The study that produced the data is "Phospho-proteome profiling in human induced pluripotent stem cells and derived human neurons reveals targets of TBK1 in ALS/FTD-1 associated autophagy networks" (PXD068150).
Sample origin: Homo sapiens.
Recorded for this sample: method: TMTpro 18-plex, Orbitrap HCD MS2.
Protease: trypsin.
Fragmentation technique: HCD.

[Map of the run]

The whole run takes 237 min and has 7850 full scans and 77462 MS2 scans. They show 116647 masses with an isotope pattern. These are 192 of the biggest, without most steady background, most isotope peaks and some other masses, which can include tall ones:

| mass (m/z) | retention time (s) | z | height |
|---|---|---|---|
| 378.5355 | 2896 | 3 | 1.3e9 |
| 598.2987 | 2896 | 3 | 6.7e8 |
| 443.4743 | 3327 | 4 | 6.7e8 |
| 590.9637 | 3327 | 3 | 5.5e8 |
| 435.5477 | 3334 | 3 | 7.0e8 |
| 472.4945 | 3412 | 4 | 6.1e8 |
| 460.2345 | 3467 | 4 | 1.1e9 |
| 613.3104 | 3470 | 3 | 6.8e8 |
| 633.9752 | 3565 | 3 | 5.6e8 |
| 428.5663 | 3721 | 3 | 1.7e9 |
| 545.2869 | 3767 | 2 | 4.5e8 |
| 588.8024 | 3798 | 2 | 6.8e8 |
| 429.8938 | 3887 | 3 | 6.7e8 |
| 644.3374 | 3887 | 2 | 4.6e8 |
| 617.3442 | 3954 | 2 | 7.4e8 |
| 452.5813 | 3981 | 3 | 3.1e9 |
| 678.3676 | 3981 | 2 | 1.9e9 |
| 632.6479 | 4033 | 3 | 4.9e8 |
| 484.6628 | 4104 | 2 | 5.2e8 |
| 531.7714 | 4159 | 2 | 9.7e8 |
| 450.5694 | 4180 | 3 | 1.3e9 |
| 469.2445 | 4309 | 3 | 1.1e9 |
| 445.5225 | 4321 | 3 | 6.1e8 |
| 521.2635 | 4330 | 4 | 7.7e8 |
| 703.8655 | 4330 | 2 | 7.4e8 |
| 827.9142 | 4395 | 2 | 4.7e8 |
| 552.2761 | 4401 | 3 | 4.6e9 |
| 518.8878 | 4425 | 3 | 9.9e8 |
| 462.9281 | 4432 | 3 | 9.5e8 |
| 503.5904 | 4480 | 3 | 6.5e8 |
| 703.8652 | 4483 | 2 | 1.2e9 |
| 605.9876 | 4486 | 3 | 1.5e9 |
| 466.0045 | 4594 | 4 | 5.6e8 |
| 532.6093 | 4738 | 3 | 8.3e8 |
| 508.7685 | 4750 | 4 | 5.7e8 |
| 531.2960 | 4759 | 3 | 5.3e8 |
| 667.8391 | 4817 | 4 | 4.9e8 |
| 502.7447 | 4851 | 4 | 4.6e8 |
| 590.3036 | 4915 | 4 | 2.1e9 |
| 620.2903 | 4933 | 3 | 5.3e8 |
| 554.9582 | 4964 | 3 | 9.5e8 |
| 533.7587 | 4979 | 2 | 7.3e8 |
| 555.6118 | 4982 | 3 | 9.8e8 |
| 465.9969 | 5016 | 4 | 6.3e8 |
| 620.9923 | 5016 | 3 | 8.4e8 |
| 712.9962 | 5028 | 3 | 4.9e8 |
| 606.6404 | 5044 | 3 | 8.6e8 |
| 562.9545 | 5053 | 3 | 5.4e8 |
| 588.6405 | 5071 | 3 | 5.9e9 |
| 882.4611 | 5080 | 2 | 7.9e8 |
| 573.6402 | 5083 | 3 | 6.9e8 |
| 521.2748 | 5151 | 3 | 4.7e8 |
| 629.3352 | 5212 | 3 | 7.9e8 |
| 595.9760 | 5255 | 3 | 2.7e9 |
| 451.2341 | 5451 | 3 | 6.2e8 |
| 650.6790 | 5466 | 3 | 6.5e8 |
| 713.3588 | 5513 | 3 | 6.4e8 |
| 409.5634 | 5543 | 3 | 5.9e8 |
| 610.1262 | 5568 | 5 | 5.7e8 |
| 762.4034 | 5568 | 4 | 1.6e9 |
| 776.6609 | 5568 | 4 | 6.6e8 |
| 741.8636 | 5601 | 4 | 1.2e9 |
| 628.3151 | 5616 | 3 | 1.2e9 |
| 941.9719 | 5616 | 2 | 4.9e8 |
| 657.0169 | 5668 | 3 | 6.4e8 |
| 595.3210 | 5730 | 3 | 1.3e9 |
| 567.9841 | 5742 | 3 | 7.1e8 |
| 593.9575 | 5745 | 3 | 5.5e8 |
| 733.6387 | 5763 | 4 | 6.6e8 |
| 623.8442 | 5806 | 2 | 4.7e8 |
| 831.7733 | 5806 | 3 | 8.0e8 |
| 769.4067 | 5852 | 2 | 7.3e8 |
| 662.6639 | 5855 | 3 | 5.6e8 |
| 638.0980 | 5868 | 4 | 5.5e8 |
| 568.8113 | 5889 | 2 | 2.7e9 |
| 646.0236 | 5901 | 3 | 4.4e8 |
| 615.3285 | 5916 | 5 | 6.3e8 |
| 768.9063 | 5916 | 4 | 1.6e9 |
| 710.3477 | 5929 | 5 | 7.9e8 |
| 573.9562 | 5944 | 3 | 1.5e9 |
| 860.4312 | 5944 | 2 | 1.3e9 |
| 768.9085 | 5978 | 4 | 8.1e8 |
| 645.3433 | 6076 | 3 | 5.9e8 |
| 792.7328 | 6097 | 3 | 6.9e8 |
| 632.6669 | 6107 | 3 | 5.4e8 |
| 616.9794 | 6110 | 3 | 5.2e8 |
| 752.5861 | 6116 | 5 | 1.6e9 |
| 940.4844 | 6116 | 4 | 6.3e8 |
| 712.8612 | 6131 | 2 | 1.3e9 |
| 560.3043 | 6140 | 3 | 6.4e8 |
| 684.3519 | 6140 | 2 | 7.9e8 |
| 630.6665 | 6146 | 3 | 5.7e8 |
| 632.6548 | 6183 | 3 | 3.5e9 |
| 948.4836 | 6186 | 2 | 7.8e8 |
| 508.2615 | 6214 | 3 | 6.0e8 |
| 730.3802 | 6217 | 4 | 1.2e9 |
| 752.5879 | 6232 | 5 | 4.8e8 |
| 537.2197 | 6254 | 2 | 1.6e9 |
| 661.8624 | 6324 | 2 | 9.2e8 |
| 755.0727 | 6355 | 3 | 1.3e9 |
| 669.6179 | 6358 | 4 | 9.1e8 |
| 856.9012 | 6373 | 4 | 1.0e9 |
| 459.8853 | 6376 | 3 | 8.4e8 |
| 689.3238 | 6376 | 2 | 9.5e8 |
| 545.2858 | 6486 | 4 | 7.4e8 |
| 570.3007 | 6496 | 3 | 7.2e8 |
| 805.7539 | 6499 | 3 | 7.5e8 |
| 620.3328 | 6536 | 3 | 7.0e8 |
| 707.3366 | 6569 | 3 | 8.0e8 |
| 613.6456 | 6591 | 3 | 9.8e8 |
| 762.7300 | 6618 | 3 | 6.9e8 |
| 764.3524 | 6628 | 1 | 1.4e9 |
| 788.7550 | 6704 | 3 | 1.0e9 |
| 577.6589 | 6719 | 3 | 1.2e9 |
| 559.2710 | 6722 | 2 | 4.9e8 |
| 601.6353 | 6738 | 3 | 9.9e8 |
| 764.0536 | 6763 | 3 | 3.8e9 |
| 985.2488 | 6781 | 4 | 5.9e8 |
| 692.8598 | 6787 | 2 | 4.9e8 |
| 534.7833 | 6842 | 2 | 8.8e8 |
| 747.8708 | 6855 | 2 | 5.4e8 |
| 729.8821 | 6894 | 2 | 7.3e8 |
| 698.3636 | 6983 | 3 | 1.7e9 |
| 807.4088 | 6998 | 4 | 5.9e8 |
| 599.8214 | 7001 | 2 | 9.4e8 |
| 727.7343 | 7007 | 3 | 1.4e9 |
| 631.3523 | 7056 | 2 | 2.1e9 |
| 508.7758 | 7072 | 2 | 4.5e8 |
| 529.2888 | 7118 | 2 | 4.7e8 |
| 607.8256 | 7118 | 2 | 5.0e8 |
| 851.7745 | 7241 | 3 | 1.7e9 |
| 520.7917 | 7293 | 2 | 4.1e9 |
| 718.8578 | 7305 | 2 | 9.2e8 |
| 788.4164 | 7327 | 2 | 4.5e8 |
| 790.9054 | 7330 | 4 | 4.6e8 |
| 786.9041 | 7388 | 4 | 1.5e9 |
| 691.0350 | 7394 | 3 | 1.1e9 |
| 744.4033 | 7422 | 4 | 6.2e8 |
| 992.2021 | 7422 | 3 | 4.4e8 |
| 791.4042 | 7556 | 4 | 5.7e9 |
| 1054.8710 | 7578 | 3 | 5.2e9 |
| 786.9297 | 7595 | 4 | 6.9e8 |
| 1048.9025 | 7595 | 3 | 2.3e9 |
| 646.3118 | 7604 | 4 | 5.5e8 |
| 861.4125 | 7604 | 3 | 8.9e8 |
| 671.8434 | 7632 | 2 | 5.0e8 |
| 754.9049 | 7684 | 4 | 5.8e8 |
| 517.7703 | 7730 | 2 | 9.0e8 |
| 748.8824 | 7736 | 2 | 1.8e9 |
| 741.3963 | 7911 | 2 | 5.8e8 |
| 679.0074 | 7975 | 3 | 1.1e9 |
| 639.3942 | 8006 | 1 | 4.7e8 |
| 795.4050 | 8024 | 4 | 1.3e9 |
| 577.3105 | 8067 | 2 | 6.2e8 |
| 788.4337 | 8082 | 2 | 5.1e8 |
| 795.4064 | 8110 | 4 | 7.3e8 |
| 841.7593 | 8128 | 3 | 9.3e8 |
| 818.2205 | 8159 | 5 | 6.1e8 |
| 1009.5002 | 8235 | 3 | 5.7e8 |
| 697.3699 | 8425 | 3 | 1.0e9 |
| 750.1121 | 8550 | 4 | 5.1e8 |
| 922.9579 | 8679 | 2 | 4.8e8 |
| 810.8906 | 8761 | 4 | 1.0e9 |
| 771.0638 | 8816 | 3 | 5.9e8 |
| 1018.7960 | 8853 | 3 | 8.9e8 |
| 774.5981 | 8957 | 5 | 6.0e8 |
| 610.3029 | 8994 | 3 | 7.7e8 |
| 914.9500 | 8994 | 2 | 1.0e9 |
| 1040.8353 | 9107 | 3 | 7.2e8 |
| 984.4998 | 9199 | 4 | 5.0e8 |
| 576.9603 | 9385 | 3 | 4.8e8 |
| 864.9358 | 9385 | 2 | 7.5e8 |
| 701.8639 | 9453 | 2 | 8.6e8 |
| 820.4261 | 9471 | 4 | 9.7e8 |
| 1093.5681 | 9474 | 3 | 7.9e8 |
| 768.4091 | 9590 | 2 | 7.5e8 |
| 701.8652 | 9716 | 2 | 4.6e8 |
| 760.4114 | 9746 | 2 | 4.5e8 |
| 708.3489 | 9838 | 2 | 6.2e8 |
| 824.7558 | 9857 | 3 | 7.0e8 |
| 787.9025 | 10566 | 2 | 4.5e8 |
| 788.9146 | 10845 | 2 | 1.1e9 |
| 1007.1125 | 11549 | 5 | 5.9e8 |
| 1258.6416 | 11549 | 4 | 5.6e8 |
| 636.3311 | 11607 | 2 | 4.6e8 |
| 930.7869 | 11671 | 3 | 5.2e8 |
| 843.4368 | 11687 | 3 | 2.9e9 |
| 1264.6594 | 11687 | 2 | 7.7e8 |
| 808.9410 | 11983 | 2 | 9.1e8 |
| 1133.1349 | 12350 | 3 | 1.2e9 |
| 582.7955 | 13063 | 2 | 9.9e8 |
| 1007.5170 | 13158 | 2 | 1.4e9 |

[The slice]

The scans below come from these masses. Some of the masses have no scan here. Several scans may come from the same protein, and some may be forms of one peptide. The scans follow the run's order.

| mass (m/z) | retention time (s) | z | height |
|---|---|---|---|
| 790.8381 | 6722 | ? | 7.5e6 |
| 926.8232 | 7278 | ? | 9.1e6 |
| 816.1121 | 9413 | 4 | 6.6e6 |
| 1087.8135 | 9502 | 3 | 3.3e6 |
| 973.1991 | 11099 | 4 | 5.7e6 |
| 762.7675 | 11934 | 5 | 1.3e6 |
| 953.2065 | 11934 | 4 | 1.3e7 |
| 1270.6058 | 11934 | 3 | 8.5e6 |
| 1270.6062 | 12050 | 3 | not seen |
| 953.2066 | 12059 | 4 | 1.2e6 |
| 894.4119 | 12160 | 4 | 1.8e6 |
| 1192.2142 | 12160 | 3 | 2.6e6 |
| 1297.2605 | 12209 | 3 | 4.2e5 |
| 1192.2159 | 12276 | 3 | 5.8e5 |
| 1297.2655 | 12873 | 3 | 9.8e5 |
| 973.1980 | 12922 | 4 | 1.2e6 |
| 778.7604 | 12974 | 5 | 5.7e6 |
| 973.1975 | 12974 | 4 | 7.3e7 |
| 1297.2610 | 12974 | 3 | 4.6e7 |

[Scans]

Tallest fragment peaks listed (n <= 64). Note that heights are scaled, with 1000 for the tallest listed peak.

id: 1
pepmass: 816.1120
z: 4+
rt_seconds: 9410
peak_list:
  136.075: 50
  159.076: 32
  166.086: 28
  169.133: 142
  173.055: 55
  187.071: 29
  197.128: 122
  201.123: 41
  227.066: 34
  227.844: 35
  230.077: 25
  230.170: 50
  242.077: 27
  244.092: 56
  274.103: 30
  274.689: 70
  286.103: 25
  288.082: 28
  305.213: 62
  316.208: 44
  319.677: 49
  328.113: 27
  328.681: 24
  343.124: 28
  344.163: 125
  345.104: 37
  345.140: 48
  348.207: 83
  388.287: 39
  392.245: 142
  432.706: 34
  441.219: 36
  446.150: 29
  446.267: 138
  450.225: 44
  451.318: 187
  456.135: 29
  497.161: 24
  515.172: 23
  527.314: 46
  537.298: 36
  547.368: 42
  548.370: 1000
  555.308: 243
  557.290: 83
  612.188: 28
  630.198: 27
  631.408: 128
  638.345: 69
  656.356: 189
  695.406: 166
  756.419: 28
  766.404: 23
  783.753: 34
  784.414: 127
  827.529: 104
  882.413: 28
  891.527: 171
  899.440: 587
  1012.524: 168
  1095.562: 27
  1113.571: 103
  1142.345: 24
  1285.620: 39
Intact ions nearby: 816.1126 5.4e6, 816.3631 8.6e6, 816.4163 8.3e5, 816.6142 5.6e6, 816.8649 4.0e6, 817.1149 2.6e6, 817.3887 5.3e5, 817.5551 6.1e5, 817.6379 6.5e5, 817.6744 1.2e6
Best candidate: [TMTpro]-SYTQDLTGDGDGEDGDGSDT[Phospho]PVM[Oxidation]PK[TMTpro], tentative, 55%; or [TMTpro]-SYTQDLTGDGDGEDGDGS[Phospho]DTPVM[Oxidation]PK[TMTpro], tentative, 45%
These differ only in where the modification sits.
Protein: DNA (cytosine-5)-methyltransferase 3B (DNMT3B, Q9UBC3)
Fragment matches for the first candidate: Imm-Y 136.075, internal TG 159.076, internal PV-CO 169.133, internal GD 173.055, internal GE 187.071, internal PV 197.128, internal GDG 230.077, internal QD 244.092, internal TGD 274.103, y2++ 274.689, internal DGD 288.082, intact tag 305.213, y3-CH4SO++ 316.208, internal PVM[Oxidation] 344.163, internal GDGD 345.104, internal TQD 345.140, y3++ 348.207, b1 392.245, y5++ 446.267, y1 451.318, a2 527.314, b2-H2O 537.298, y2 548.370, b2 555.308, y3-CH4SO 631.408, b3-H2O 638.345, b3 656.356, y3 695.406, a4 756.419, b4-H2O 766.404, b4 784.414, y5-CH4SO 827.529, b5-NH3 882.413, y5 891.527, b5 899.440, b6 1012.524, b7-H2O 1095.562, b7 1113.571, b9 1285.620

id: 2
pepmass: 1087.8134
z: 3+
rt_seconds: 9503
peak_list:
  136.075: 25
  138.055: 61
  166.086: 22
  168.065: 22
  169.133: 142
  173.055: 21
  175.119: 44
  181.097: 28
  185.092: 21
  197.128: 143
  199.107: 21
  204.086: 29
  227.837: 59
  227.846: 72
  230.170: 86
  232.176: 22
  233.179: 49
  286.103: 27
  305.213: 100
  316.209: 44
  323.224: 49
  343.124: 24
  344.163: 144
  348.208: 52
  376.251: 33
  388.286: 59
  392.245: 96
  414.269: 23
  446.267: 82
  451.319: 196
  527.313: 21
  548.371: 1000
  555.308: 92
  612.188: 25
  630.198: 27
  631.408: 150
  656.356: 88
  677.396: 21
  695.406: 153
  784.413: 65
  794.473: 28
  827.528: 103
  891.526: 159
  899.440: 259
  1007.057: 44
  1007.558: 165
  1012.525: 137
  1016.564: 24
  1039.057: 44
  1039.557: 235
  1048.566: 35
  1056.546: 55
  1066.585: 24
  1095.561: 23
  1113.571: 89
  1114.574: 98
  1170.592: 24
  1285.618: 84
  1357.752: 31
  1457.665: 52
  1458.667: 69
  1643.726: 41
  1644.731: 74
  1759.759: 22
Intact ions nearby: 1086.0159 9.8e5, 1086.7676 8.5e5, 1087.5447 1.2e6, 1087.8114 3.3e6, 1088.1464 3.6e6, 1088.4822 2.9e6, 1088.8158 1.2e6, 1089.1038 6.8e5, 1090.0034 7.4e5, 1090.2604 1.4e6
Best candidate: [TMTpro]-SYTQDLTGDGDGEDGDGSDT[Phospho]PVM[Oxidation]PK[TMTpro], tentative, 60%; or [TMTpro]-SYTQDLTGDGDGEDGDGS[Phospho]DTPVM[Oxidation]PK[TMTpro], tentative, 40%
These differ only in where the modification sits.
Protein: DNA (cytosine-5)-methyltransferase 3B (DNMT3B, Q9UBC3)
Fragment matches for the first candidate: Imm-Y 136.075, internal PV-CO 169.133, internal GD 173.055, internal PV 197.128, intact tag 305.213, y3-CH4SO++ 316.209, internal PVM[Oxidation] 344.163, y3++ 348.208, b1 392.245, y5-CH4SO++ 414.269, y5++ 446.267, y1 451.319, a2 527.313, y2 548.371, b2 555.308, y3-CH4SO 631.408, b3 656.356, y3-H2O 677.396, y3 695.406, b4 784.413, y4 794.473, y5-CH4SO 827.528, y5 891.526, b5 899.440, b6 1012.525, b7-H2O 1095.561, b7 1113.571, b7 iso1 1114.574, b8 1170.592, b9 1285.618, b11 1457.665, b11 iso1 1458.667, b13 1643.726, b13 iso1 1644.731

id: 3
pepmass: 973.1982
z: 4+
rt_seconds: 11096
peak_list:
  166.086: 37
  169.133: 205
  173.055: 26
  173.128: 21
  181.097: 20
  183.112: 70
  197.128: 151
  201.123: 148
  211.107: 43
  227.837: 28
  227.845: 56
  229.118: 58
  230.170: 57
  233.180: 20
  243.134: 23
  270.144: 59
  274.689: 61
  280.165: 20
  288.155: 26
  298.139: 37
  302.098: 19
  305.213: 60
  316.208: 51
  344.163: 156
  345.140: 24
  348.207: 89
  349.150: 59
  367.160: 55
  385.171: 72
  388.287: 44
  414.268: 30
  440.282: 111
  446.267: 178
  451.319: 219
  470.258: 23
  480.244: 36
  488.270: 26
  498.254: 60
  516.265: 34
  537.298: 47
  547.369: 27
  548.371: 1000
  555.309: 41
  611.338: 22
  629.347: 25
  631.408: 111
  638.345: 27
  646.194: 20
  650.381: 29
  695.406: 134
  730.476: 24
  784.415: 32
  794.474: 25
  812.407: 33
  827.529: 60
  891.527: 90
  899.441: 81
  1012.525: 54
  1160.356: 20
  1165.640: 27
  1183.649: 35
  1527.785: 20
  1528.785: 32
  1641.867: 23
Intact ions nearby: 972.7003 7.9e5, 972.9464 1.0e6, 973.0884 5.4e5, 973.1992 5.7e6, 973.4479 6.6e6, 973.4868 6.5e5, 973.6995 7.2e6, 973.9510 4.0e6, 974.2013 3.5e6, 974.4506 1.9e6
Best candidate: [TMTpro]-EVSSLLSYTQDLTGDGDGEDGDGS[Phospho]DTPVM[Oxidation]PK[TMTpro], speculative, 20%; or [TMTpro]-EVSSLLSYTQDLTGDGDGEDGDGSDT[Phospho]PVM[Oxidation]PK[TMTpro], speculative, 20%; or [TMTpro]-EVSSLLSYTQDLT[Phospho]GDGDGEDGDGSDTPVM[Oxidation]PK[TMTpro], speculative, 10%
These differ only in where the modification sits.
Protein: DNA (cytosine-5)-methyltransferase 3B (DNMT3B, Q9UBC3), if the peptide is right
Fragment matches for the first candidate: internal PV-CO 169.133, internal GD 173.055, internal SL-CO 173.128, internal SL-H2O 183.112, internal PV 197.128, internal SL 201.123, internal DL 229.118, internal SSL-H2O 270.144, y2++ 274.689, internal SSL 288.155, internal DGE 302.098, intact tag 305.213, y3-CH4SO++ 316.208, internal PVM[Oxidation] 344.163, internal TQD 345.140, y3++ 348.207, y5-CH4SO++ 414.268, y5++ 446.267, y1 451.319, y2 548.371, y3-CH4SO 631.408, y3 695.406, y4-CH4SO 730.476, y4 794.474, y5-CH4SO 827.529, y5 891.527, b8-H2O 1165.640, b8 1183.649, b11 1527.785, b11 iso1 1528.785

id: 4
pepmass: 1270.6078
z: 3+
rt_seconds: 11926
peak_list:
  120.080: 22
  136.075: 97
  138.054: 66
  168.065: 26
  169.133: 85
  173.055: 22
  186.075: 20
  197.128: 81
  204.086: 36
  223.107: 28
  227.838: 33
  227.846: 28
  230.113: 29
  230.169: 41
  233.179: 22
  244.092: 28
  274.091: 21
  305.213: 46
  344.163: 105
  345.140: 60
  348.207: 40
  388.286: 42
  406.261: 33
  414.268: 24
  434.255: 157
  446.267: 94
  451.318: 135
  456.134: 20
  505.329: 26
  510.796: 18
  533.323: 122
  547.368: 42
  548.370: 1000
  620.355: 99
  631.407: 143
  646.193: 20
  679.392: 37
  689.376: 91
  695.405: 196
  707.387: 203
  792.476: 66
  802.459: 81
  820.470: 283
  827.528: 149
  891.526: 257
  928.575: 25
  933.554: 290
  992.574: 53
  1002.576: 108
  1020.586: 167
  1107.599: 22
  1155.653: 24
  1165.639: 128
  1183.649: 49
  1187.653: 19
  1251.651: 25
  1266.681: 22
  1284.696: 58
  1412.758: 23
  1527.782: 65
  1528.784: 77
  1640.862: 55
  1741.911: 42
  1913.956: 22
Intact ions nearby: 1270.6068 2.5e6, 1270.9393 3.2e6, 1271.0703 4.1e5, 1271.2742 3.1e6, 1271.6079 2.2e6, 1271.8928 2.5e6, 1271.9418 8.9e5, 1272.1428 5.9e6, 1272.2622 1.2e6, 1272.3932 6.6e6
Best candidate: [TMTpro]-EVSSLLSYTQDLTGDGDGEDGDGSDTPVM[Oxidation]PK[TMTpro], firm, 99%
Protein: DNA (cytosine-5)-methyltransferase 3B (DNMT3B, Q9UBC3)
Fragment matches: Imm-Y 136.075, internal PV-CO 169.133, internal GD 173.055, internal PV 197.128, internal TQ 230.113, internal QD 244.092, intact tag 305.213, internal PVM[Oxidation] 344.163, internal TQD 345.140, y3++ 348.207, a1 406.261, y5-CH4SO++ 414.268, b1 434.255, y5++ 446.267, y1 451.318, a2 505.329, b2 533.323, y2 548.370, b3 620.355, y3-CH4SO 631.407, a4 679.392, b4-H2O 689.376, y3 695.405, b4 707.387, a5 792.476, b5-H2O 802.459, b5 820.470, y5-CH4SO 827.528, y5 891.526, y6-CH4SO 928.575, b6 933.554, y6 992.574, b7-H2O 1002.576, b7 1020.586, y7 1107.599, a8 1155.653, b8-H2O 1165.639, b8 1183.649, y9-CH4SO 1187.653, y9 1251.651, b9-H2O 1266.681, b9 1284.696, b10 1412.758, b11 1527.782, b11 iso1 1528.784, b12 1640.862, b13 1741.911, b15 1913.956

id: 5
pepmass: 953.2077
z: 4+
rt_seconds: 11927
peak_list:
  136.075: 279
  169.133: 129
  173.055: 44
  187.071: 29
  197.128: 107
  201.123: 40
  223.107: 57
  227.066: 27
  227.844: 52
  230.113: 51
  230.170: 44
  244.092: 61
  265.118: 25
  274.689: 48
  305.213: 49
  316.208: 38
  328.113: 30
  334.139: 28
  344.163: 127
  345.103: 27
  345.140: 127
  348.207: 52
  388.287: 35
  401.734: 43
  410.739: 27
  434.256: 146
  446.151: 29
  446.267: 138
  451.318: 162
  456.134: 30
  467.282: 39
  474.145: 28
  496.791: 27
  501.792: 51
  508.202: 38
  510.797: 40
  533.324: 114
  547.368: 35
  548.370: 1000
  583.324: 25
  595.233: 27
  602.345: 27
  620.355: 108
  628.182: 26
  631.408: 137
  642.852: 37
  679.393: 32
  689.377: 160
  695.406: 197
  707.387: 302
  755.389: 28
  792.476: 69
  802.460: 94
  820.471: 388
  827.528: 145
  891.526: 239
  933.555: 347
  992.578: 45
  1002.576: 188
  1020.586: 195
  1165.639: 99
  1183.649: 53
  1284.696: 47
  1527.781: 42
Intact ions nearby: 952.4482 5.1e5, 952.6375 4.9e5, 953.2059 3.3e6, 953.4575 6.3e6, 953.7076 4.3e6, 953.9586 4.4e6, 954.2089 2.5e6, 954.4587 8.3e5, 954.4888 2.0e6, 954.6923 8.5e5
The same neutral mass as scan 4, in a different charge state and at about the same time. The peaks in common include scan 4's b11, y1, y2, y3, y3++, y5, y5++ and y6.
Best candidate: [TMTpro]-EVSSLLSYTQDLTGDGDGEDGDGSDTPVM[Oxidation]PK[TMTpro], firm, 99%
Protein: DNA (cytosine-5)-methyltransferase 3B (DNMT3B, Q9UBC3)
Fragment matches: Imm-Y 136.075, internal PV-CO 169.133, internal GD 173.055, internal GE 187.071, internal PV 197.128, internal SL 201.123, internal TQ 230.113, internal QD 244.092, internal YT 265.118, y2++ 274.689, intact tag 305.213, y3-CH4SO++ 316.208, internal PVM[Oxidation] 344.163, internal GDGD 345.103, internal TQD 345.140, y3++ 348.207, b1 434.256, y5++ 446.267, y1 451.318, y6++ 496.791, internal YTQD 508.202, b2 533.324, y2 548.370, b3-H2O 602.345, b3 620.355, y3-CH4SO 631.408, a4 679.393, b4-H2O 689.377, y3 695.406, b4 707.387, a5 792.476, b5-H2O 802.460, b5 820.471, y5-CH4SO 827.528, y5 891.526, b6 933.555, y6 992.578, b7-H2O 1002.576, b7 1020.586, b8-H2O 1165.639, b8 1183.649, b9 1284.696, b11 1527.781

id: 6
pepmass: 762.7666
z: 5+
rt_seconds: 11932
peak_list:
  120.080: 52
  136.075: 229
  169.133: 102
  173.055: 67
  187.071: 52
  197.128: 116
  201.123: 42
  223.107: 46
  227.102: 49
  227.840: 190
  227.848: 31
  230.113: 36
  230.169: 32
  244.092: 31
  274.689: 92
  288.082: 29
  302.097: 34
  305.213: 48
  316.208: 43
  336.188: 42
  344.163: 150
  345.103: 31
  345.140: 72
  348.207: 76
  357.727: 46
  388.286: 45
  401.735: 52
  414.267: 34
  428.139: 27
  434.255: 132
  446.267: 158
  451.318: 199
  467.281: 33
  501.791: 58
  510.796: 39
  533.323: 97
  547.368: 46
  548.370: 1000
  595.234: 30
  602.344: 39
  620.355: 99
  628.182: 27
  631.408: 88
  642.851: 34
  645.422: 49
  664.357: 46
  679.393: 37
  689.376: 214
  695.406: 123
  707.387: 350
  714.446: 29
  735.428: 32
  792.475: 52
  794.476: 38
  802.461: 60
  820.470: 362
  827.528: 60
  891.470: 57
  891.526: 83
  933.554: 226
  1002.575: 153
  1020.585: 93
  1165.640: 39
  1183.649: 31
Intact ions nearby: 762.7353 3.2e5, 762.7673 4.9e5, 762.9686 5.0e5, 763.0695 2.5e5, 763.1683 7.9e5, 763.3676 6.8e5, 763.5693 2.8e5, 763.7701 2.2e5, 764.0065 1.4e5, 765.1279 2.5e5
Same neutral mass as scan 4, at another charge and at about the same time. Recurring here: that scan's b7, b8, y1, y2, y3, y3++, y5 and y5++.
Best candidate: [TMTpro]-EVSSLLSYTQDLTGDGDGEDGDGSDTPVM[Oxidation]PK[TMTpro], good, 90%
Protein: DNA (cytosine-5)-methyltransferase 3B (DNMT3B, Q9UBC3)
Fragment matches: Imm-Y 136.075, internal PV-CO 169.133, internal GD 173.055, internal GE 187.071, internal PV 197.128, internal SL 201.123, internal TQ 230.113, internal QD 244.092, y2++ 274.689, internal DGD 288.082, internal DGE 302.097, intact tag 305.213, y3-CH4SO++ 316.208, internal PVM[Oxidation] 344.163, internal GDGD 345.103, internal TQD 345.140, y3++ 348.207, y5-CH4SO++ 414.267, b1 434.255, y5++ 446.267, y1 451.318, b2 533.323, y2 548.370, b3-H2O 602.344, b3 620.355, y3-CH4SO 631.408, a4 679.393, b4-H2O 689.376, y3 695.406, b4 707.387, a5 792.475, y4 794.476, b5-H2O 802.461, b5 820.470, y5-CH4SO 827.528, y5 891.526, b6 933.554, b7-H2O 1002.575, b7 1020.585, b8-H2O 1165.640, b8 1183.649

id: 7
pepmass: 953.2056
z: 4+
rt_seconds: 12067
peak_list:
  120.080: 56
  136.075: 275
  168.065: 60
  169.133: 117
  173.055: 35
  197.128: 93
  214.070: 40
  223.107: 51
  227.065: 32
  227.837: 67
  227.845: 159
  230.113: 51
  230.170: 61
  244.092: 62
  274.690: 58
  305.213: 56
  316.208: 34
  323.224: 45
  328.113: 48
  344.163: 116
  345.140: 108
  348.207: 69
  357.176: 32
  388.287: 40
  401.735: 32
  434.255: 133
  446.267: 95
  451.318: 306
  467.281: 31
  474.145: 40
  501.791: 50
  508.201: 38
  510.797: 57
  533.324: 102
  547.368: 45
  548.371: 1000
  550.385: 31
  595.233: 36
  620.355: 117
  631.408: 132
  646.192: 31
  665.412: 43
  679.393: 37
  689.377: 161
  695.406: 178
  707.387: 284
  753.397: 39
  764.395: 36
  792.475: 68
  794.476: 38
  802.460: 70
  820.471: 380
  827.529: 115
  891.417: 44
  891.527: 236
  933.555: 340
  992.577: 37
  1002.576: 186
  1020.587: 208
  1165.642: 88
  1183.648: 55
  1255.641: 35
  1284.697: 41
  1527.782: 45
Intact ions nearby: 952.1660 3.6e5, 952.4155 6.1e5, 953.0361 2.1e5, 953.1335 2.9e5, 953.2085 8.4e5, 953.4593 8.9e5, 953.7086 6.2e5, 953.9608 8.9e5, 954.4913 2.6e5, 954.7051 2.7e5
The same neutral mass as scan 6, in a different charge state, but 2 min later. Shared peaks include scan 6's y1, y2, y2++, y3, y3++, y4, y5 and y5++.
Best candidate: [TMTpro]-EVSSLLSYTQDLTGDGDGEDGDGSDTPVM[Oxidation]PK[TMTpro], firm, 99%
Protein: DNA (cytosine-5)-methyltransferase 3B (DNMT3B, Q9UBC3)
Fragment matches: Imm-Y 136.075, internal PV-CO 169.133, internal GD 173.055, internal PV 197.128, internal TQ 230.113, internal QD 244.092, y2++ 274.690, intact tag 305.213, y3-CH4SO++ 316.208, internal PVM[Oxidation] 344.163, internal TQD 345.140, y3++ 348.207, internal QDL 357.176, b1 434.255, y5++ 446.267, y1 451.318, internal YTQD 508.201, b2 533.324, y2 548.371, b3 620.355, y3-CH4SO 631.408, a4 679.393, b4-H2O 689.377, y3 695.406, b4 707.387, a5 792.475, y4 794.476, b5-H2O 802.460, b5 820.471, y5-CH4SO 827.529, y5 891.527, b6 933.555, y6 992.577, b7-H2O 1002.576, b7 1020.587, b8-H2O 1165.642, b8 1183.648, b9 1284.697, b11 1527.782

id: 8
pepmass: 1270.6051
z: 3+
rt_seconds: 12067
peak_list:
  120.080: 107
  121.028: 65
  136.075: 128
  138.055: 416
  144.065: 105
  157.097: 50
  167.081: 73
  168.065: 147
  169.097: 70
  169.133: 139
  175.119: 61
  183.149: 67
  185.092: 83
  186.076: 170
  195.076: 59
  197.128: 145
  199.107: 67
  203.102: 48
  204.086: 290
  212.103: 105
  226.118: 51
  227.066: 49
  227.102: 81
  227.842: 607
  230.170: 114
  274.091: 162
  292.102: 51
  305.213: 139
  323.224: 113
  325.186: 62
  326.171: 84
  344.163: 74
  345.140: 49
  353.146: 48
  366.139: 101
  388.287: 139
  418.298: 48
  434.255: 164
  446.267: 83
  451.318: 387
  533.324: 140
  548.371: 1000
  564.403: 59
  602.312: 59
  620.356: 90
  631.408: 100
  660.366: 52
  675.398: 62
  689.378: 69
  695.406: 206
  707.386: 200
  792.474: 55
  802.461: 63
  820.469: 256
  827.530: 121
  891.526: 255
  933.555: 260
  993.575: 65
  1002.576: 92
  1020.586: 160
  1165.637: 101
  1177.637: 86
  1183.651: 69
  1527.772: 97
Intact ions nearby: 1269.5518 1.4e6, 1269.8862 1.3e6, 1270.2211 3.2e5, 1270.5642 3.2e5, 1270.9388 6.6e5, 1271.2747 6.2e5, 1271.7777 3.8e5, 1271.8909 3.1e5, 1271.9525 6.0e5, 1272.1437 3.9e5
The same neutral mass as scan 7, at another charge and at about the same time. Recurring here: that scan's b7, b8, b11, y1, y2, y3, y5 and y5++.
Best candidate: [TMTpro]-EVSSLLSYTQDLTGDGDGEDGDGSDTPVM[Oxidation]PK[TMTpro], good, 90%
Protein: DNA (cytosine-5)-methyltransferase 3B (DNMT3B, Q9UBC3)
Fragment matches: Imm-Y 136.075, internal PV-CO 169.133, internal PV 197.128, internal TP 199.107, intact tag 305.213, internal PVM[Oxidation] 344.163, internal TQD 345.140, b1 434.255, y5++ 446.267, y1 451.318, b2 533.324, y2 548.371, b3 620.356, y3-CH4SO 631.408, b4-H2O 689.378, y3 695.406, b4 707.386, a5 792.474, b5-H2O 802.461, b5 820.469, y5-CH4SO 827.530, y5 891.526, b6 933.555, b7-H2O 1002.576, b7 1020.586, b8-H2O 1165.637, b8 1183.651, b11 1527.772

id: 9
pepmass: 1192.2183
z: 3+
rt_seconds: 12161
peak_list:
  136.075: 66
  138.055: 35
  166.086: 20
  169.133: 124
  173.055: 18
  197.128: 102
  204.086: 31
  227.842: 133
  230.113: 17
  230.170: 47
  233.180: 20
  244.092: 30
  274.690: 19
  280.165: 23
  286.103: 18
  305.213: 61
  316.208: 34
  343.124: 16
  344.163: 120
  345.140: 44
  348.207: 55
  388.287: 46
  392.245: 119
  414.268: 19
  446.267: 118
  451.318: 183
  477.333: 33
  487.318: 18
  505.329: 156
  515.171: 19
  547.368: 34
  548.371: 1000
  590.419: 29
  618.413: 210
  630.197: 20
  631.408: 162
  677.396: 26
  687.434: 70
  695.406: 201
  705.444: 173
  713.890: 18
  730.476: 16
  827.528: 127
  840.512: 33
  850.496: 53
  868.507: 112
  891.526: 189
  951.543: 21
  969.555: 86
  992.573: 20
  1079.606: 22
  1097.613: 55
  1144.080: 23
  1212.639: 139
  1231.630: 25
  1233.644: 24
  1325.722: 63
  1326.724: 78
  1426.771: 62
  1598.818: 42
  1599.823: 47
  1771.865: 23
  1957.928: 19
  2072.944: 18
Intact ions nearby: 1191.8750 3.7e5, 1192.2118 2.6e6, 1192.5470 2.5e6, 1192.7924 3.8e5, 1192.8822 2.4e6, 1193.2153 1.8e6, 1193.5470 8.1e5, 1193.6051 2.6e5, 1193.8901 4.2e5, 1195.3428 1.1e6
Compared with scan 7, the neutral mass is about 235.16 Da lighter. Recurring here: scan 7's y1, y2, y2++, y3, y3++, y5, y5++ and y6.
Best candidate: [TMTpro]-SLLSYTQDLTGDGDGEDGDGS[Phospho]DTPVM[Oxidation]PK[TMTpro], good, 90%; or [TMTpro]-SLLSYTQDLTGDGDGEDGDGSDT[Phospho]PVM[Oxidation]PK[TMTpro], speculative, 5%
These differ only in where the modification sits.
Protein: DNA (cytosine-5)-methyltransferase 3B (DNMT3B, Q9UBC3)
Fragment matches for the first candidate: Imm-Y 136.075, internal PV-CO 169.133, internal GD 173.055, internal PV 197.128, internal TQ 230.113, internal QD 244.092, y2++ 274.690, intact tag 305.213, y3-CH4SO++ 316.208, internal PVM[Oxidation] 344.163, internal TQD 345.140, y3++ 348.207, b1 392.245, y5-CH4SO++ 414.268, y5++ 446.267, y1 451.318, a2 477.333, b2-H2O 487.318, b2 505.329, y2 548.371, a3 590.419, b3 618.413, y3-CH4SO 631.408, y3-H2O 677.396, b4-H2O 687.434, y3 695.406, b4 705.444, y4-CH4SO 730.476, y5-CH4SO 827.528, a5 840.512, b5-H2O 850.496, b5 868.507, y5 891.526, b6-H2O 951.543, b6 969.555, y6 992.573, b7-H2O 1079.606, b7 1097.613, b8 1212.639, y9-H3PO4 1233.644, b9 1325.722, b9 iso1 1326.724, b10 1426.771, b12 1598.818, b12 iso1 1599.823

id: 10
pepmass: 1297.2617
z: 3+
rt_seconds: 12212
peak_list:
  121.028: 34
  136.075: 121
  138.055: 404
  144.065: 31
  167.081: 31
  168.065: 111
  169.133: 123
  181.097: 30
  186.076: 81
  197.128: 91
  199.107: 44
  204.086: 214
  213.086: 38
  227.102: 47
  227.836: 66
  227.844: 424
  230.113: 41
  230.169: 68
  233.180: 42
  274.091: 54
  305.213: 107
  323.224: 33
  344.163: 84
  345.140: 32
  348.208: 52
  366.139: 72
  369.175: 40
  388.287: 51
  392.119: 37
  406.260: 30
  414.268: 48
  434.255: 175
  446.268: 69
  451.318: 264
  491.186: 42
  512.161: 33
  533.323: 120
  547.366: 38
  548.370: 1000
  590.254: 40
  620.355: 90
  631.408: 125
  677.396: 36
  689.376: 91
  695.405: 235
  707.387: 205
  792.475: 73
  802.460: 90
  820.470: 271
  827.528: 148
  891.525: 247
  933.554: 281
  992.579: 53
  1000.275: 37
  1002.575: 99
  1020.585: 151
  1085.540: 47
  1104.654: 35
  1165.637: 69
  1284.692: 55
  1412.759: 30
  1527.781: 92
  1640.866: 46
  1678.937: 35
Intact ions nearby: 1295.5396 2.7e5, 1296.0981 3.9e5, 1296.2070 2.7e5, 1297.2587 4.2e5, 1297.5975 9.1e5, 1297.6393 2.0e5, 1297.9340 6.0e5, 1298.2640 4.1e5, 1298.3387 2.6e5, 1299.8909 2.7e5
Compared with scan 5, this peptide measures about 79.96 Da heavier. Recurring here: that scan's b11, y1, y2, y3, y3++, y5, y5++ and y6.
Best candidate: [TMTpro]-EVSSLLSYTQDLTGDGDGEDGDGS[Phospho]DTPVM[Oxidation]PK[TMTpro], fair, 65%; or [TMTpro]-EVSSLLSYTQDLT[Phospho]GDGDGEDGDGSDTPVM[Oxidation]PK[TMTpro], speculative, 25%; or [TMTpro]-EVSSLLSYTQDLTGDGDGEDGDGSDT[Phospho]PVM[Oxidation]PK[TMTpro], speculative, 5%
These differ only in where the modification sits.
Protein: DNA (cytosine-5)-methyltransferase 3B (DNMT3B, Q9UBC3)
Fragment matches for the first candidate: Imm-Y 136.075, internal PV-CO 169.133, internal TP-H2O 181.097, internal PV 197.128, internal TP 199.107, internal TQ 230.113, intact tag 305.213, internal PVM[Oxidation] 344.163, internal TQD 345.140, y3++ 348.208, a1 406.260, y5-CH4SO++ 414.268, b1 434.255, y5++ 446.268, y1 451.318, b2 533.323, y2 548.370, b3 620.355, y3-CH4SO 631.408, y3-H2O 677.396, b4-H2O 689.376, y3 695.405, b4 707.387, a5 792.475, b5-H2O 802.460, b5 820.470, y5-CH4SO 827.528, y5 891.525, b6 933.554, y6 992.579, b7-H2O 1002.575, b7 1020.585, b8-H2O 1165.637, b9 1284.692, b10 1412.759, b11 1527.781, b12 1640.866

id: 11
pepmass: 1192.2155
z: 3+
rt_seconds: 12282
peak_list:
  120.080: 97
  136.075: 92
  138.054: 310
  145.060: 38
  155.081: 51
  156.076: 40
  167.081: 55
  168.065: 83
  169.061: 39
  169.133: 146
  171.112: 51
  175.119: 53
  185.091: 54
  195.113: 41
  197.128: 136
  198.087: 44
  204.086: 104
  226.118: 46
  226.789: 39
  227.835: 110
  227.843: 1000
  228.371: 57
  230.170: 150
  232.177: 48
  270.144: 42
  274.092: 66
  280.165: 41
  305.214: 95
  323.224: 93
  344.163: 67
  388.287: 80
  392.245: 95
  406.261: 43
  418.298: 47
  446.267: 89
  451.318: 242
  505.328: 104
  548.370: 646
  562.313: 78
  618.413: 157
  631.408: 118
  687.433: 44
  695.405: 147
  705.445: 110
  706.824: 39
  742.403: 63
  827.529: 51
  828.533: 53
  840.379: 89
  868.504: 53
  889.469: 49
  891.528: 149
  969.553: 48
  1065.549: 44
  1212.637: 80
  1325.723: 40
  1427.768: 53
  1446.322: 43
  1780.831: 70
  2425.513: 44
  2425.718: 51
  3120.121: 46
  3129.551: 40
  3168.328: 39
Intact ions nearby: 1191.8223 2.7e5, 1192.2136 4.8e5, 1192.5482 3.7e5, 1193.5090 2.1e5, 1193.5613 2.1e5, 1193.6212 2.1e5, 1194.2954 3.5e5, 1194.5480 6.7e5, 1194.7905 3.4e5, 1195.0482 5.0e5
The same precursor as scan 9, but 2 min later. A modification may sit on another residue here, which would move the fragments between the two sites. The peaks in common include that scan's b6, b8, b9, y1, y2, y3, y5 and y5++.
Best candidate: [TMTpro]-SLLSYTQDLTGDGDGEDGDGSDT[Phospho]PVM[Oxidation]PK[TMTpro], tentative, 55%; or [TMTpro]-SLLSYTQDLTGDGDGEDGDGS[Phospho]DTPVM[Oxidation]PK[TMTpro], speculative, 30%
These differ only in where the modification sits.
Protein: DNA (cytosine-5)-methyltransferase 3B (DNMT3B, Q9UBC3)
Fragment matches for the first candidate: Imm-Y 136.075, intact tag 305.214, internal PVM[Oxidation] 344.163, b1 392.245, y5++ 446.267, y1 451.318, b2 505.328, y2 548.370, b3 618.413, y3-CH4SO 631.408, b4-H2O 687.433, y3 695.405, b4 705.445, y5-CH4SO 827.529, y5-CH4SO iso1 828.533, b5 868.504, y5 891.528, b6 969.553, b8 1212.637, b9 1325.723

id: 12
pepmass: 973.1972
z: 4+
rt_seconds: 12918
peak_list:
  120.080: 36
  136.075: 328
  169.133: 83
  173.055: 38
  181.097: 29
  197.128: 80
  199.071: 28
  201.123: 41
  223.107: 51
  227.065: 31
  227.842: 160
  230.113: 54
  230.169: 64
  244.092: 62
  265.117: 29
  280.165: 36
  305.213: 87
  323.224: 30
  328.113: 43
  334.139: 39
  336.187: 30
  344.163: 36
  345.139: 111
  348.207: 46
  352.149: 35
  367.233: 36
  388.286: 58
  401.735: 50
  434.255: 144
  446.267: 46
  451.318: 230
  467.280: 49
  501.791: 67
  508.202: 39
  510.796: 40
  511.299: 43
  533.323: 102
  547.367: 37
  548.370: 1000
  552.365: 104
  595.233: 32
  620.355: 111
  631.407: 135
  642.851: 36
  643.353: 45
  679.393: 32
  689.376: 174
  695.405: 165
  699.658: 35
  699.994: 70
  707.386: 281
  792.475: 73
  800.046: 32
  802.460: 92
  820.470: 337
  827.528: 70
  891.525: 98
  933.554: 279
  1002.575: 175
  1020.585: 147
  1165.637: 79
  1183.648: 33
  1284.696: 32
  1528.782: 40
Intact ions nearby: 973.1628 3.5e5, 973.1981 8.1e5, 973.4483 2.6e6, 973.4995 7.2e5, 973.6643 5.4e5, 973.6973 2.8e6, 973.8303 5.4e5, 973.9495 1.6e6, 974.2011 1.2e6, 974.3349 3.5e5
Best candidate: [TMTpro]-EVSSLLSYTQDLTGDGDGEDGDGSDT[Phospho]PVM[Oxidation]PK[TMTpro], tentative, 45%; or [TMTpro]-EVSSLLSYTQDLTGDGDGEDGDGS[Phospho]DTPVM[Oxidation]PK[TMTpro], speculative, 30%; or [TMTpro]-EVSSLLSYTQDLT[Phospho]GDGDGEDGDGSDTPVM[Oxidation]PK[TMTpro], speculative, 15%
These differ only in where the modification sits.
Protein: DNA (cytosine-5)-methyltransferase 3B (DNMT3B, Q9UBC3)
Fragment matches for the first candidate: Imm-Y 136.075, internal PV-CO 169.133, internal GD 173.055, internal PV 197.128, internal SL 201.123, internal TQ 230.113, internal QD 244.092, internal YT 265.117, intact tag 305.213, internal SYT-H2O 334.139, internal PVM[Oxidation] 344.163, internal TQD 345.139, y3++ 348.207, internal SYT 352.149, b1 434.255, y5++ 446.267, y1 451.318, internal YTQD 508.202, b2 533.323, y2 548.370, b3 620.355, y3-CH4SO 631.407, a4 679.393, b4-H2O 689.376, y3 695.405, b4 707.386, a5 792.475, b5-H2O 802.460, b5 820.470, y5-CH4SO 827.528, y5 891.525, b6 933.554, b7-H2O 1002.575, b7 1020.585, b8-H2O 1165.637, b8 1183.648, b9 1284.696

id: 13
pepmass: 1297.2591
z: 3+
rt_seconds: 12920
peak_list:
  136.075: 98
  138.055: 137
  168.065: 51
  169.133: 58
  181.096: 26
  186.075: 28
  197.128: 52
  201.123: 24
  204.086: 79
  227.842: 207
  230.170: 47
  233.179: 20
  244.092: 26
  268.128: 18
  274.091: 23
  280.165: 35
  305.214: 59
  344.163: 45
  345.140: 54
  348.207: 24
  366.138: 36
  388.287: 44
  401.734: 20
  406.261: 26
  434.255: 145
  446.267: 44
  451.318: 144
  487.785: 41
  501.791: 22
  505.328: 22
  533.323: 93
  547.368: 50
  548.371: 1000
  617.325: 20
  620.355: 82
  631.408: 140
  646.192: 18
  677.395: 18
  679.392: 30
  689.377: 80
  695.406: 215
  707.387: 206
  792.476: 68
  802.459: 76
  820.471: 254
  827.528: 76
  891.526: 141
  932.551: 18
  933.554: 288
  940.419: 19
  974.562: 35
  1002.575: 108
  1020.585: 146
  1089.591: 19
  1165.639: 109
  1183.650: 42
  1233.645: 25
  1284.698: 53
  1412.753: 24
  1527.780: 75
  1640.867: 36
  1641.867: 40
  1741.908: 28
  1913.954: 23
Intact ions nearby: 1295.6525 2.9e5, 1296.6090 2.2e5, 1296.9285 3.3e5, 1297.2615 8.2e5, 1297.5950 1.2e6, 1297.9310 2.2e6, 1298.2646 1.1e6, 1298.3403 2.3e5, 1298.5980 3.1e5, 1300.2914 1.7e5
Against scan 5, the neutral mass is about 79.95 Da heavier. Shared peaks include that scan's b9, b11, y1, y2, y3, y3++, y5 and y5++.
Best candidate: [TMTpro]-EVSSLLSYTQDLTGDGDGEDGDGSDT[Phospho]PVM[Oxidation]PK[TMTpro], good, 95%
Protein: DNA (cytosine-5)-methyltransferase 3B (DNMT3B, Q9UBC3)
Fragment matches: Imm-Y 136.075, internal PV-CO 169.133, internal PV 197.128, internal SL 201.123, internal QD 244.092, intact tag 305.214, internal PVM[Oxidation] 344.163, internal TQD 345.140, y3++ 348.207, a1 406.261, b1 434.255, y5++ 446.267, y1 451.318, y6-H3PO4++ 487.785, a2 505.328, b2 533.323, y2 548.371, y9-H3PO4++ 617.325, b3 620.355, y3-CH4SO 631.408, y3-H2O 677.395, a4 679.392, b4-H2O 689.377, y3 695.406, b4 707.387, a5 792.476, b5-H2O 802.459, b5 820.471, y5-CH4SO 827.528, y5 891.526, b6 933.554, y6-H3PO4 974.562, b7-H2O 1002.575, b7 1020.585, y7-H3PO4 1089.591, b8-H2O 1165.639, b8 1183.650, y9-H3PO4 1233.645, b9 1284.698, b10 1412.753, b11 1527.780, b12 1640.867, b12 iso1 1641.867, b13 1741.908, b15 1913.954

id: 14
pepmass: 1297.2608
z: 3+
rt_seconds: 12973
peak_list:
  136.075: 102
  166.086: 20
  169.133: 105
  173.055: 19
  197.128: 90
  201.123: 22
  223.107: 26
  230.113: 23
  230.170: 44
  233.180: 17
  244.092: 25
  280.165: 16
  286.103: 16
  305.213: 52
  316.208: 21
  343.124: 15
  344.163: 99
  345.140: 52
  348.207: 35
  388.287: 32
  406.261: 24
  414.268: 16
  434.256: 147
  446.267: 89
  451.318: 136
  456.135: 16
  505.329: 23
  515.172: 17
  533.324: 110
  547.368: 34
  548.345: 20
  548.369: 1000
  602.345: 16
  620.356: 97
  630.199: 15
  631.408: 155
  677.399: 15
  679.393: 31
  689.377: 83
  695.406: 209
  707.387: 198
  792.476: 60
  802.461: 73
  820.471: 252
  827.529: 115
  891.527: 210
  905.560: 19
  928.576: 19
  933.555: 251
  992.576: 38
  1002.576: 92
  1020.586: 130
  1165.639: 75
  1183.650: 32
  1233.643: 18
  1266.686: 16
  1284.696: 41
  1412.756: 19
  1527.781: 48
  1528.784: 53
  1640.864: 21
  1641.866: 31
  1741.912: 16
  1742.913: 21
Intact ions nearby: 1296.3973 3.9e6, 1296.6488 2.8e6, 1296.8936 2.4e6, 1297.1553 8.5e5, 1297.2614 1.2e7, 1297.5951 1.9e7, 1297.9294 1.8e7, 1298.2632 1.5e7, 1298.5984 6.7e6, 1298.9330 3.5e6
The same precursor as scan 13. A modification may sit on another residue here, which would move the fragments between the two sites. The peaks in common include scan 13's b12, b13, y1, y2, y3, y3++, y5 and y5++.
Best candidate: [TMTpro]-EVSSLLSYTQDLTGDGDGEDGDGS[Phospho]DTPVM[Oxidation]PK[TMTpro], good, 90%; or [TMTpro]-EVSSLLSYTQDLTGDGDGEDGDGSDT[Phospho]PVM[Oxidation]PK[TMTpro], speculative, 5%
These differ only in where the modification sits.
Protein: DNA (cytosine-5)-methyltransferase 3B (DNMT3B, Q9UBC3)
Fragment matches for the first candidate: Imm-Y 136.075, internal PV-CO 169.133, internal GD 173.055, internal PV 197.128, internal SL 201.123, internal TQ 230.113, internal QD 244.092, intact tag 305.213, y3-CH4SO++ 316.208, internal PVM[Oxidation] 344.163, internal TQD 345.140, y3++ 348.207, a1 406.261, y5-CH4SO++ 414.268, b1 434.256, y5++ 446.267, y1 451.318, a2 505.329, b2 533.324, y2 548.369, b3-H2O 602.345, b3 620.356, y3-CH4SO 631.408, y3-H2O 677.399, a4 679.393, b4-H2O 689.377, y3 695.406, b4 707.387, a5 792.476, b5-H2O 802.461, b5 820.471, y5-CH4SO 827.529, y5 891.527, a6 905.560, y6-CH4SO 928.576, b6 933.555, y6 992.576, b7-H2O 1002.576, b7 1020.586, b8-H2O 1165.639, b8 1183.650, y9-H3PO4 1233.643, b9-H2O 1266.686, b9 1284.696, b10 1412.756, b11 1527.781, b11 iso1 1528.784, b12 1640.864, b12 iso1 1641.866, b13 1741.912, b13 iso1 1742.913

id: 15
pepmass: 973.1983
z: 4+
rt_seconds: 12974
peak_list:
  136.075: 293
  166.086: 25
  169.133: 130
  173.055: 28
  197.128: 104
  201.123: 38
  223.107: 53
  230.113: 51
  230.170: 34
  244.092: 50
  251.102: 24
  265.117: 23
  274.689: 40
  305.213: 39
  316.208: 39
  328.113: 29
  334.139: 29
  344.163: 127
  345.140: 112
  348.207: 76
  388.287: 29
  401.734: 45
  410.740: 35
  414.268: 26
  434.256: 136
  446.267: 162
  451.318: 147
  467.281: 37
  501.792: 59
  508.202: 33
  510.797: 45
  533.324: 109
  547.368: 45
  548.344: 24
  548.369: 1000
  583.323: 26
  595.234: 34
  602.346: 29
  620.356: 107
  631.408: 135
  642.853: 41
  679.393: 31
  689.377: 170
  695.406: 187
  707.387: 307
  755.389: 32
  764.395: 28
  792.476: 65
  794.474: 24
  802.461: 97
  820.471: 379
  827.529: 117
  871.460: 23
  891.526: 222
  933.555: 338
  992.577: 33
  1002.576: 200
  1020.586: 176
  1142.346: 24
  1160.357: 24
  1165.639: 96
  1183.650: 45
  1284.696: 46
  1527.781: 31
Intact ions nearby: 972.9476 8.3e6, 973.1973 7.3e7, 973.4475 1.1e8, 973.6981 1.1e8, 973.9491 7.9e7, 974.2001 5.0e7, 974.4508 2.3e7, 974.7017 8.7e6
The same neutral mass as scan 14, at another charge and at about the same time. Shared peaks include scan 14's b11, y1, y2, y3, y3++, y5, y5++ and y6.
Best candidate: [TMTpro]-EVSSLLSYTQDLTGDGDGEDGDGS[Phospho]DTPVM[Oxidation]PK[TMTpro], fair, 75%; or [TMTpro]-EVSSLLSYTQDLT[Phospho]GDGDGEDGDGSDTPVM[Oxidation]PK[TMTpro], speculative, 15%; or [TMTpro]-EVSSLLSYTQDLTGDGDGEDGDGSDT[Phospho]PVM[Oxidation]PK[TMTpro], speculative, 5%
These differ only in where the modification sits.
Protein: DNA (cytosine-5)-methyltransferase 3B (DNMT3B, Q9UBC3)
Fragment matches for the first candidate: Imm-Y 136.075, internal PV-CO 169.133, internal GD 173.055, internal PV 197.128, internal SL 201.123, internal SY-CO 223.107, internal TQ 230.113, internal QD 244.092, internal SY 251.102, internal YT 265.117, y2++ 274.689, intact tag 305.213, y3-CH4SO++ 316.208, internal PVM[Oxidation] 344.163, internal TQD 345.140, y3++ 348.207, y5-CH4SO++ 414.268, b1 434.256, y5++ 446.267, y1 451.318, internal YTQD 508.202, b2 533.324, y2 548.369, b3-H2O 602.346, b3 620.356, y3-CH4SO 631.408, a4 679.393, b4-H2O 689.377, y3 695.406, b4 707.387, a5 792.476, y4 794.474, b5-H2O 802.461, b5 820.471, y5-CH4SO 827.529, y5 891.526, b6 933.555, y6 992.577, b7-H2O 1002.576, b7 1020.586, b8-H2O 1165.639, b8 1183.650, b9 1284.696, b11 1527.781

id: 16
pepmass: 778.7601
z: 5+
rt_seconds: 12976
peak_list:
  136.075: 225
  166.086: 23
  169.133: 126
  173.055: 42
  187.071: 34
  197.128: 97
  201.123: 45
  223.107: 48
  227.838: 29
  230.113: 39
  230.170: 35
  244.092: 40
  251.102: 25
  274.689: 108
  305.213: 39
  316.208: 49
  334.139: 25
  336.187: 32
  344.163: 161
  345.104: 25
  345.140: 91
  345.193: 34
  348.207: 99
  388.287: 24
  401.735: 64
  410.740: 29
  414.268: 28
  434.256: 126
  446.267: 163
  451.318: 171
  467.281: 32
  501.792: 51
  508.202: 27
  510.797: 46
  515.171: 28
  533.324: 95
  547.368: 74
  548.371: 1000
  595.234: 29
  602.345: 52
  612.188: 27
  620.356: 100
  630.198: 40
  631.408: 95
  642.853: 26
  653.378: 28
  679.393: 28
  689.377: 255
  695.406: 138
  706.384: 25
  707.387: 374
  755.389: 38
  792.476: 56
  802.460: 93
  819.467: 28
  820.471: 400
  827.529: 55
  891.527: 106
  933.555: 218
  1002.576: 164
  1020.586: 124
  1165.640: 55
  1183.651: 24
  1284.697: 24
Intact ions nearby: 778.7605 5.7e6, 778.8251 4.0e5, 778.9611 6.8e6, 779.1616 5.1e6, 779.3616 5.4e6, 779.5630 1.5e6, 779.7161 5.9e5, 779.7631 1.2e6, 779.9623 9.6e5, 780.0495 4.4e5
Best candidate: [TMTpro]-EVSSLLSYTQDLTGDGDGEDGDGSDT[Phospho]PVM[Oxidation]PK[TMTpro], tentative, 50%; or [TMTpro]-EVSSLLSYTQDLTGDGDGEDGDGS[Phospho]DTPVM[Oxidation]PK[TMTpro], speculative, 25%; or [TMTpro]-EVSSLLSYTQDLT[Phospho]GDGDGEDGDGSDTPVM[Oxidation]PK[TMTpro], speculative, 15%
These differ only in where the modification sits.
Protein: DNA (cytosine-5)-methyltransferase 3B (DNMT3B, Q9UBC3)
Fragment matches for the first candidate: Imm-Y 136.075, internal PV-CO 169.133, internal GD 173.055, internal GE 187.071, internal PV 197.128, internal SL 201.123, internal SY-CO 223.107, internal TQ 230.113, internal QD 244.092, internal SY 251.102, y2++ 274.689, intact tag 305.213, y3-CH4SO++ 316.208, internal PVM[Oxidation] 344.163, internal GDGD 345.104, internal TQD 345.140, y3++ 348.207, y5-CH4SO++ 414.268, b1 434.256, y5++ 446.267, y1 451.318, internal YTQD 508.202, b2 533.324, y2 548.371, b3-H2O 602.345, b3 620.356, y3-CH4SO 631.408, a4 679.393, b4-H2O 689.377, y3 695.406, b4 707.387, a5 792.476, b5-H2O 802.460, b5 820.471, y5-CH4SO 827.529, y5 891.527, b6 933.555, b7-H2O 1002.576, b7 1020.586, b8-H2O 1165.640, b8 1183.651, b9 1284.697

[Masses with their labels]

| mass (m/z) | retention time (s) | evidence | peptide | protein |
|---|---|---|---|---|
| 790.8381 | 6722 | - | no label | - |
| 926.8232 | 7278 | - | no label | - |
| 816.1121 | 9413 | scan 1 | [TMTpro]-SYTQDLTGDGDGEDGDGSDT[Phospho]PVM[Oxidation]PK[TMTpro] (site uncertain) | DNMT3B |
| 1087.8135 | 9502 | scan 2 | [TMTpro]-SYTQDLTGDGDGEDGDGSDT[Phospho]PVM[Oxidation]PK[TMTpro] (site uncertain) | DNMT3B |
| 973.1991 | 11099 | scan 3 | [TMTpro]-EVSSLLSYTQDLTGDGDGEDGDGS[Phospho]DTPVM[Oxidation]PK[TMTpro] (only a guess) | DNMT3B, if the peptide is right |
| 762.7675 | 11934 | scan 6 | [TMTpro]-EVSSLLSYTQDLTGDGDGEDGDGSDTPVM[Oxidation]PK[TMTpro] | DNMT3B |
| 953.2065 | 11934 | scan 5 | [TMTpro]-EVSSLLSYTQDLTGDGDGEDGDGSDTPVM[Oxidation]PK[TMTpro] | DNMT3B |
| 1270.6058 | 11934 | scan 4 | [TMTpro]-EVSSLLSYTQDLTGDGDGEDGDGSDTPVM[Oxidation]PK[TMTpro] | DNMT3B |
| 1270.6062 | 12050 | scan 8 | [TMTpro]-EVSSLLSYTQDLTGDGDGEDGDGSDTPVM[Oxidation]PK[TMTpro] | DNMT3B |
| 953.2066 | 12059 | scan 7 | [TMTpro]-EVSSLLSYTQDLTGDGDGEDGDGSDTPVM[Oxidation]PK[TMTpro] | DNMT3B |
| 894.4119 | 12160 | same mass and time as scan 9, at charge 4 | [TMTpro]-SLLSYTQDLTGDGDGEDGDGS[Phospho]DTPVM[Oxidation]PK[TMTpro] (site uncertain) | DNMT3B |
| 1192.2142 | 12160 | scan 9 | [TMTpro]-SLLSYTQDLTGDGDGEDGDGS[Phospho]DTPVM[Oxidation]PK[TMTpro] (site uncertain) | DNMT3B |
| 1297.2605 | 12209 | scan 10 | [TMTpro]-EVSSLLSYTQDLTGDGDGEDGDGS[Phospho]DTPVM[Oxidation]PK[TMTpro] (site uncertain) | DNMT3B |
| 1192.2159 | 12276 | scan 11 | [TMTpro]-SLLSYTQDLTGDGDGEDGDGSDT[Phospho]PVM[Oxidation]PK[TMTpro] (site uncertain) | DNMT3B |
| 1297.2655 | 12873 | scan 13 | [TMTpro]-EVSSLLSYTQDLTGDGDGEDGDGSDT[Phospho]PVM[Oxidation]PK[TMTpro] | DNMT3B |
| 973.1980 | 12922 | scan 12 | [TMTpro]-EVSSLLSYTQDLTGDGDGEDGDGSDT[Phospho]PVM[Oxidation]PK[TMTpro] (site uncertain) | DNMT3B |
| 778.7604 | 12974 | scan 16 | [TMTpro]-EVSSLLSYTQDLTGDGDGEDGDGSDT[Phospho]PVM[Oxidation]PK[TMTpro] (site uncertain) | DNMT3B |
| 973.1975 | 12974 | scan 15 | [TMTpro]-EVSSLLSYTQDLTGDGDGEDGDGS[Phospho]DTPVM[Oxidation]PK[TMTpro] (site uncertain) | DNMT3B |
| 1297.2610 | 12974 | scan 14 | [TMTpro]-EVSSLLSYTQDLTGDGDGEDGDGS[Phospho]DTPVM[Oxidation]PK[TMTpro] (site uncertain) | DNMT3B |

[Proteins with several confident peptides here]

- Scans 1, 2, 4, 5, 6, 7, 8, 9, 10, 11, 12, 13, 14, 15 and 16: 3 peptides of DNA (cytosine-5)-methyltransferase 3B (DNMT3B, Q9UBC3). These scans cover residues 59-89 of its 853 residues. Scan 3 may belong here too.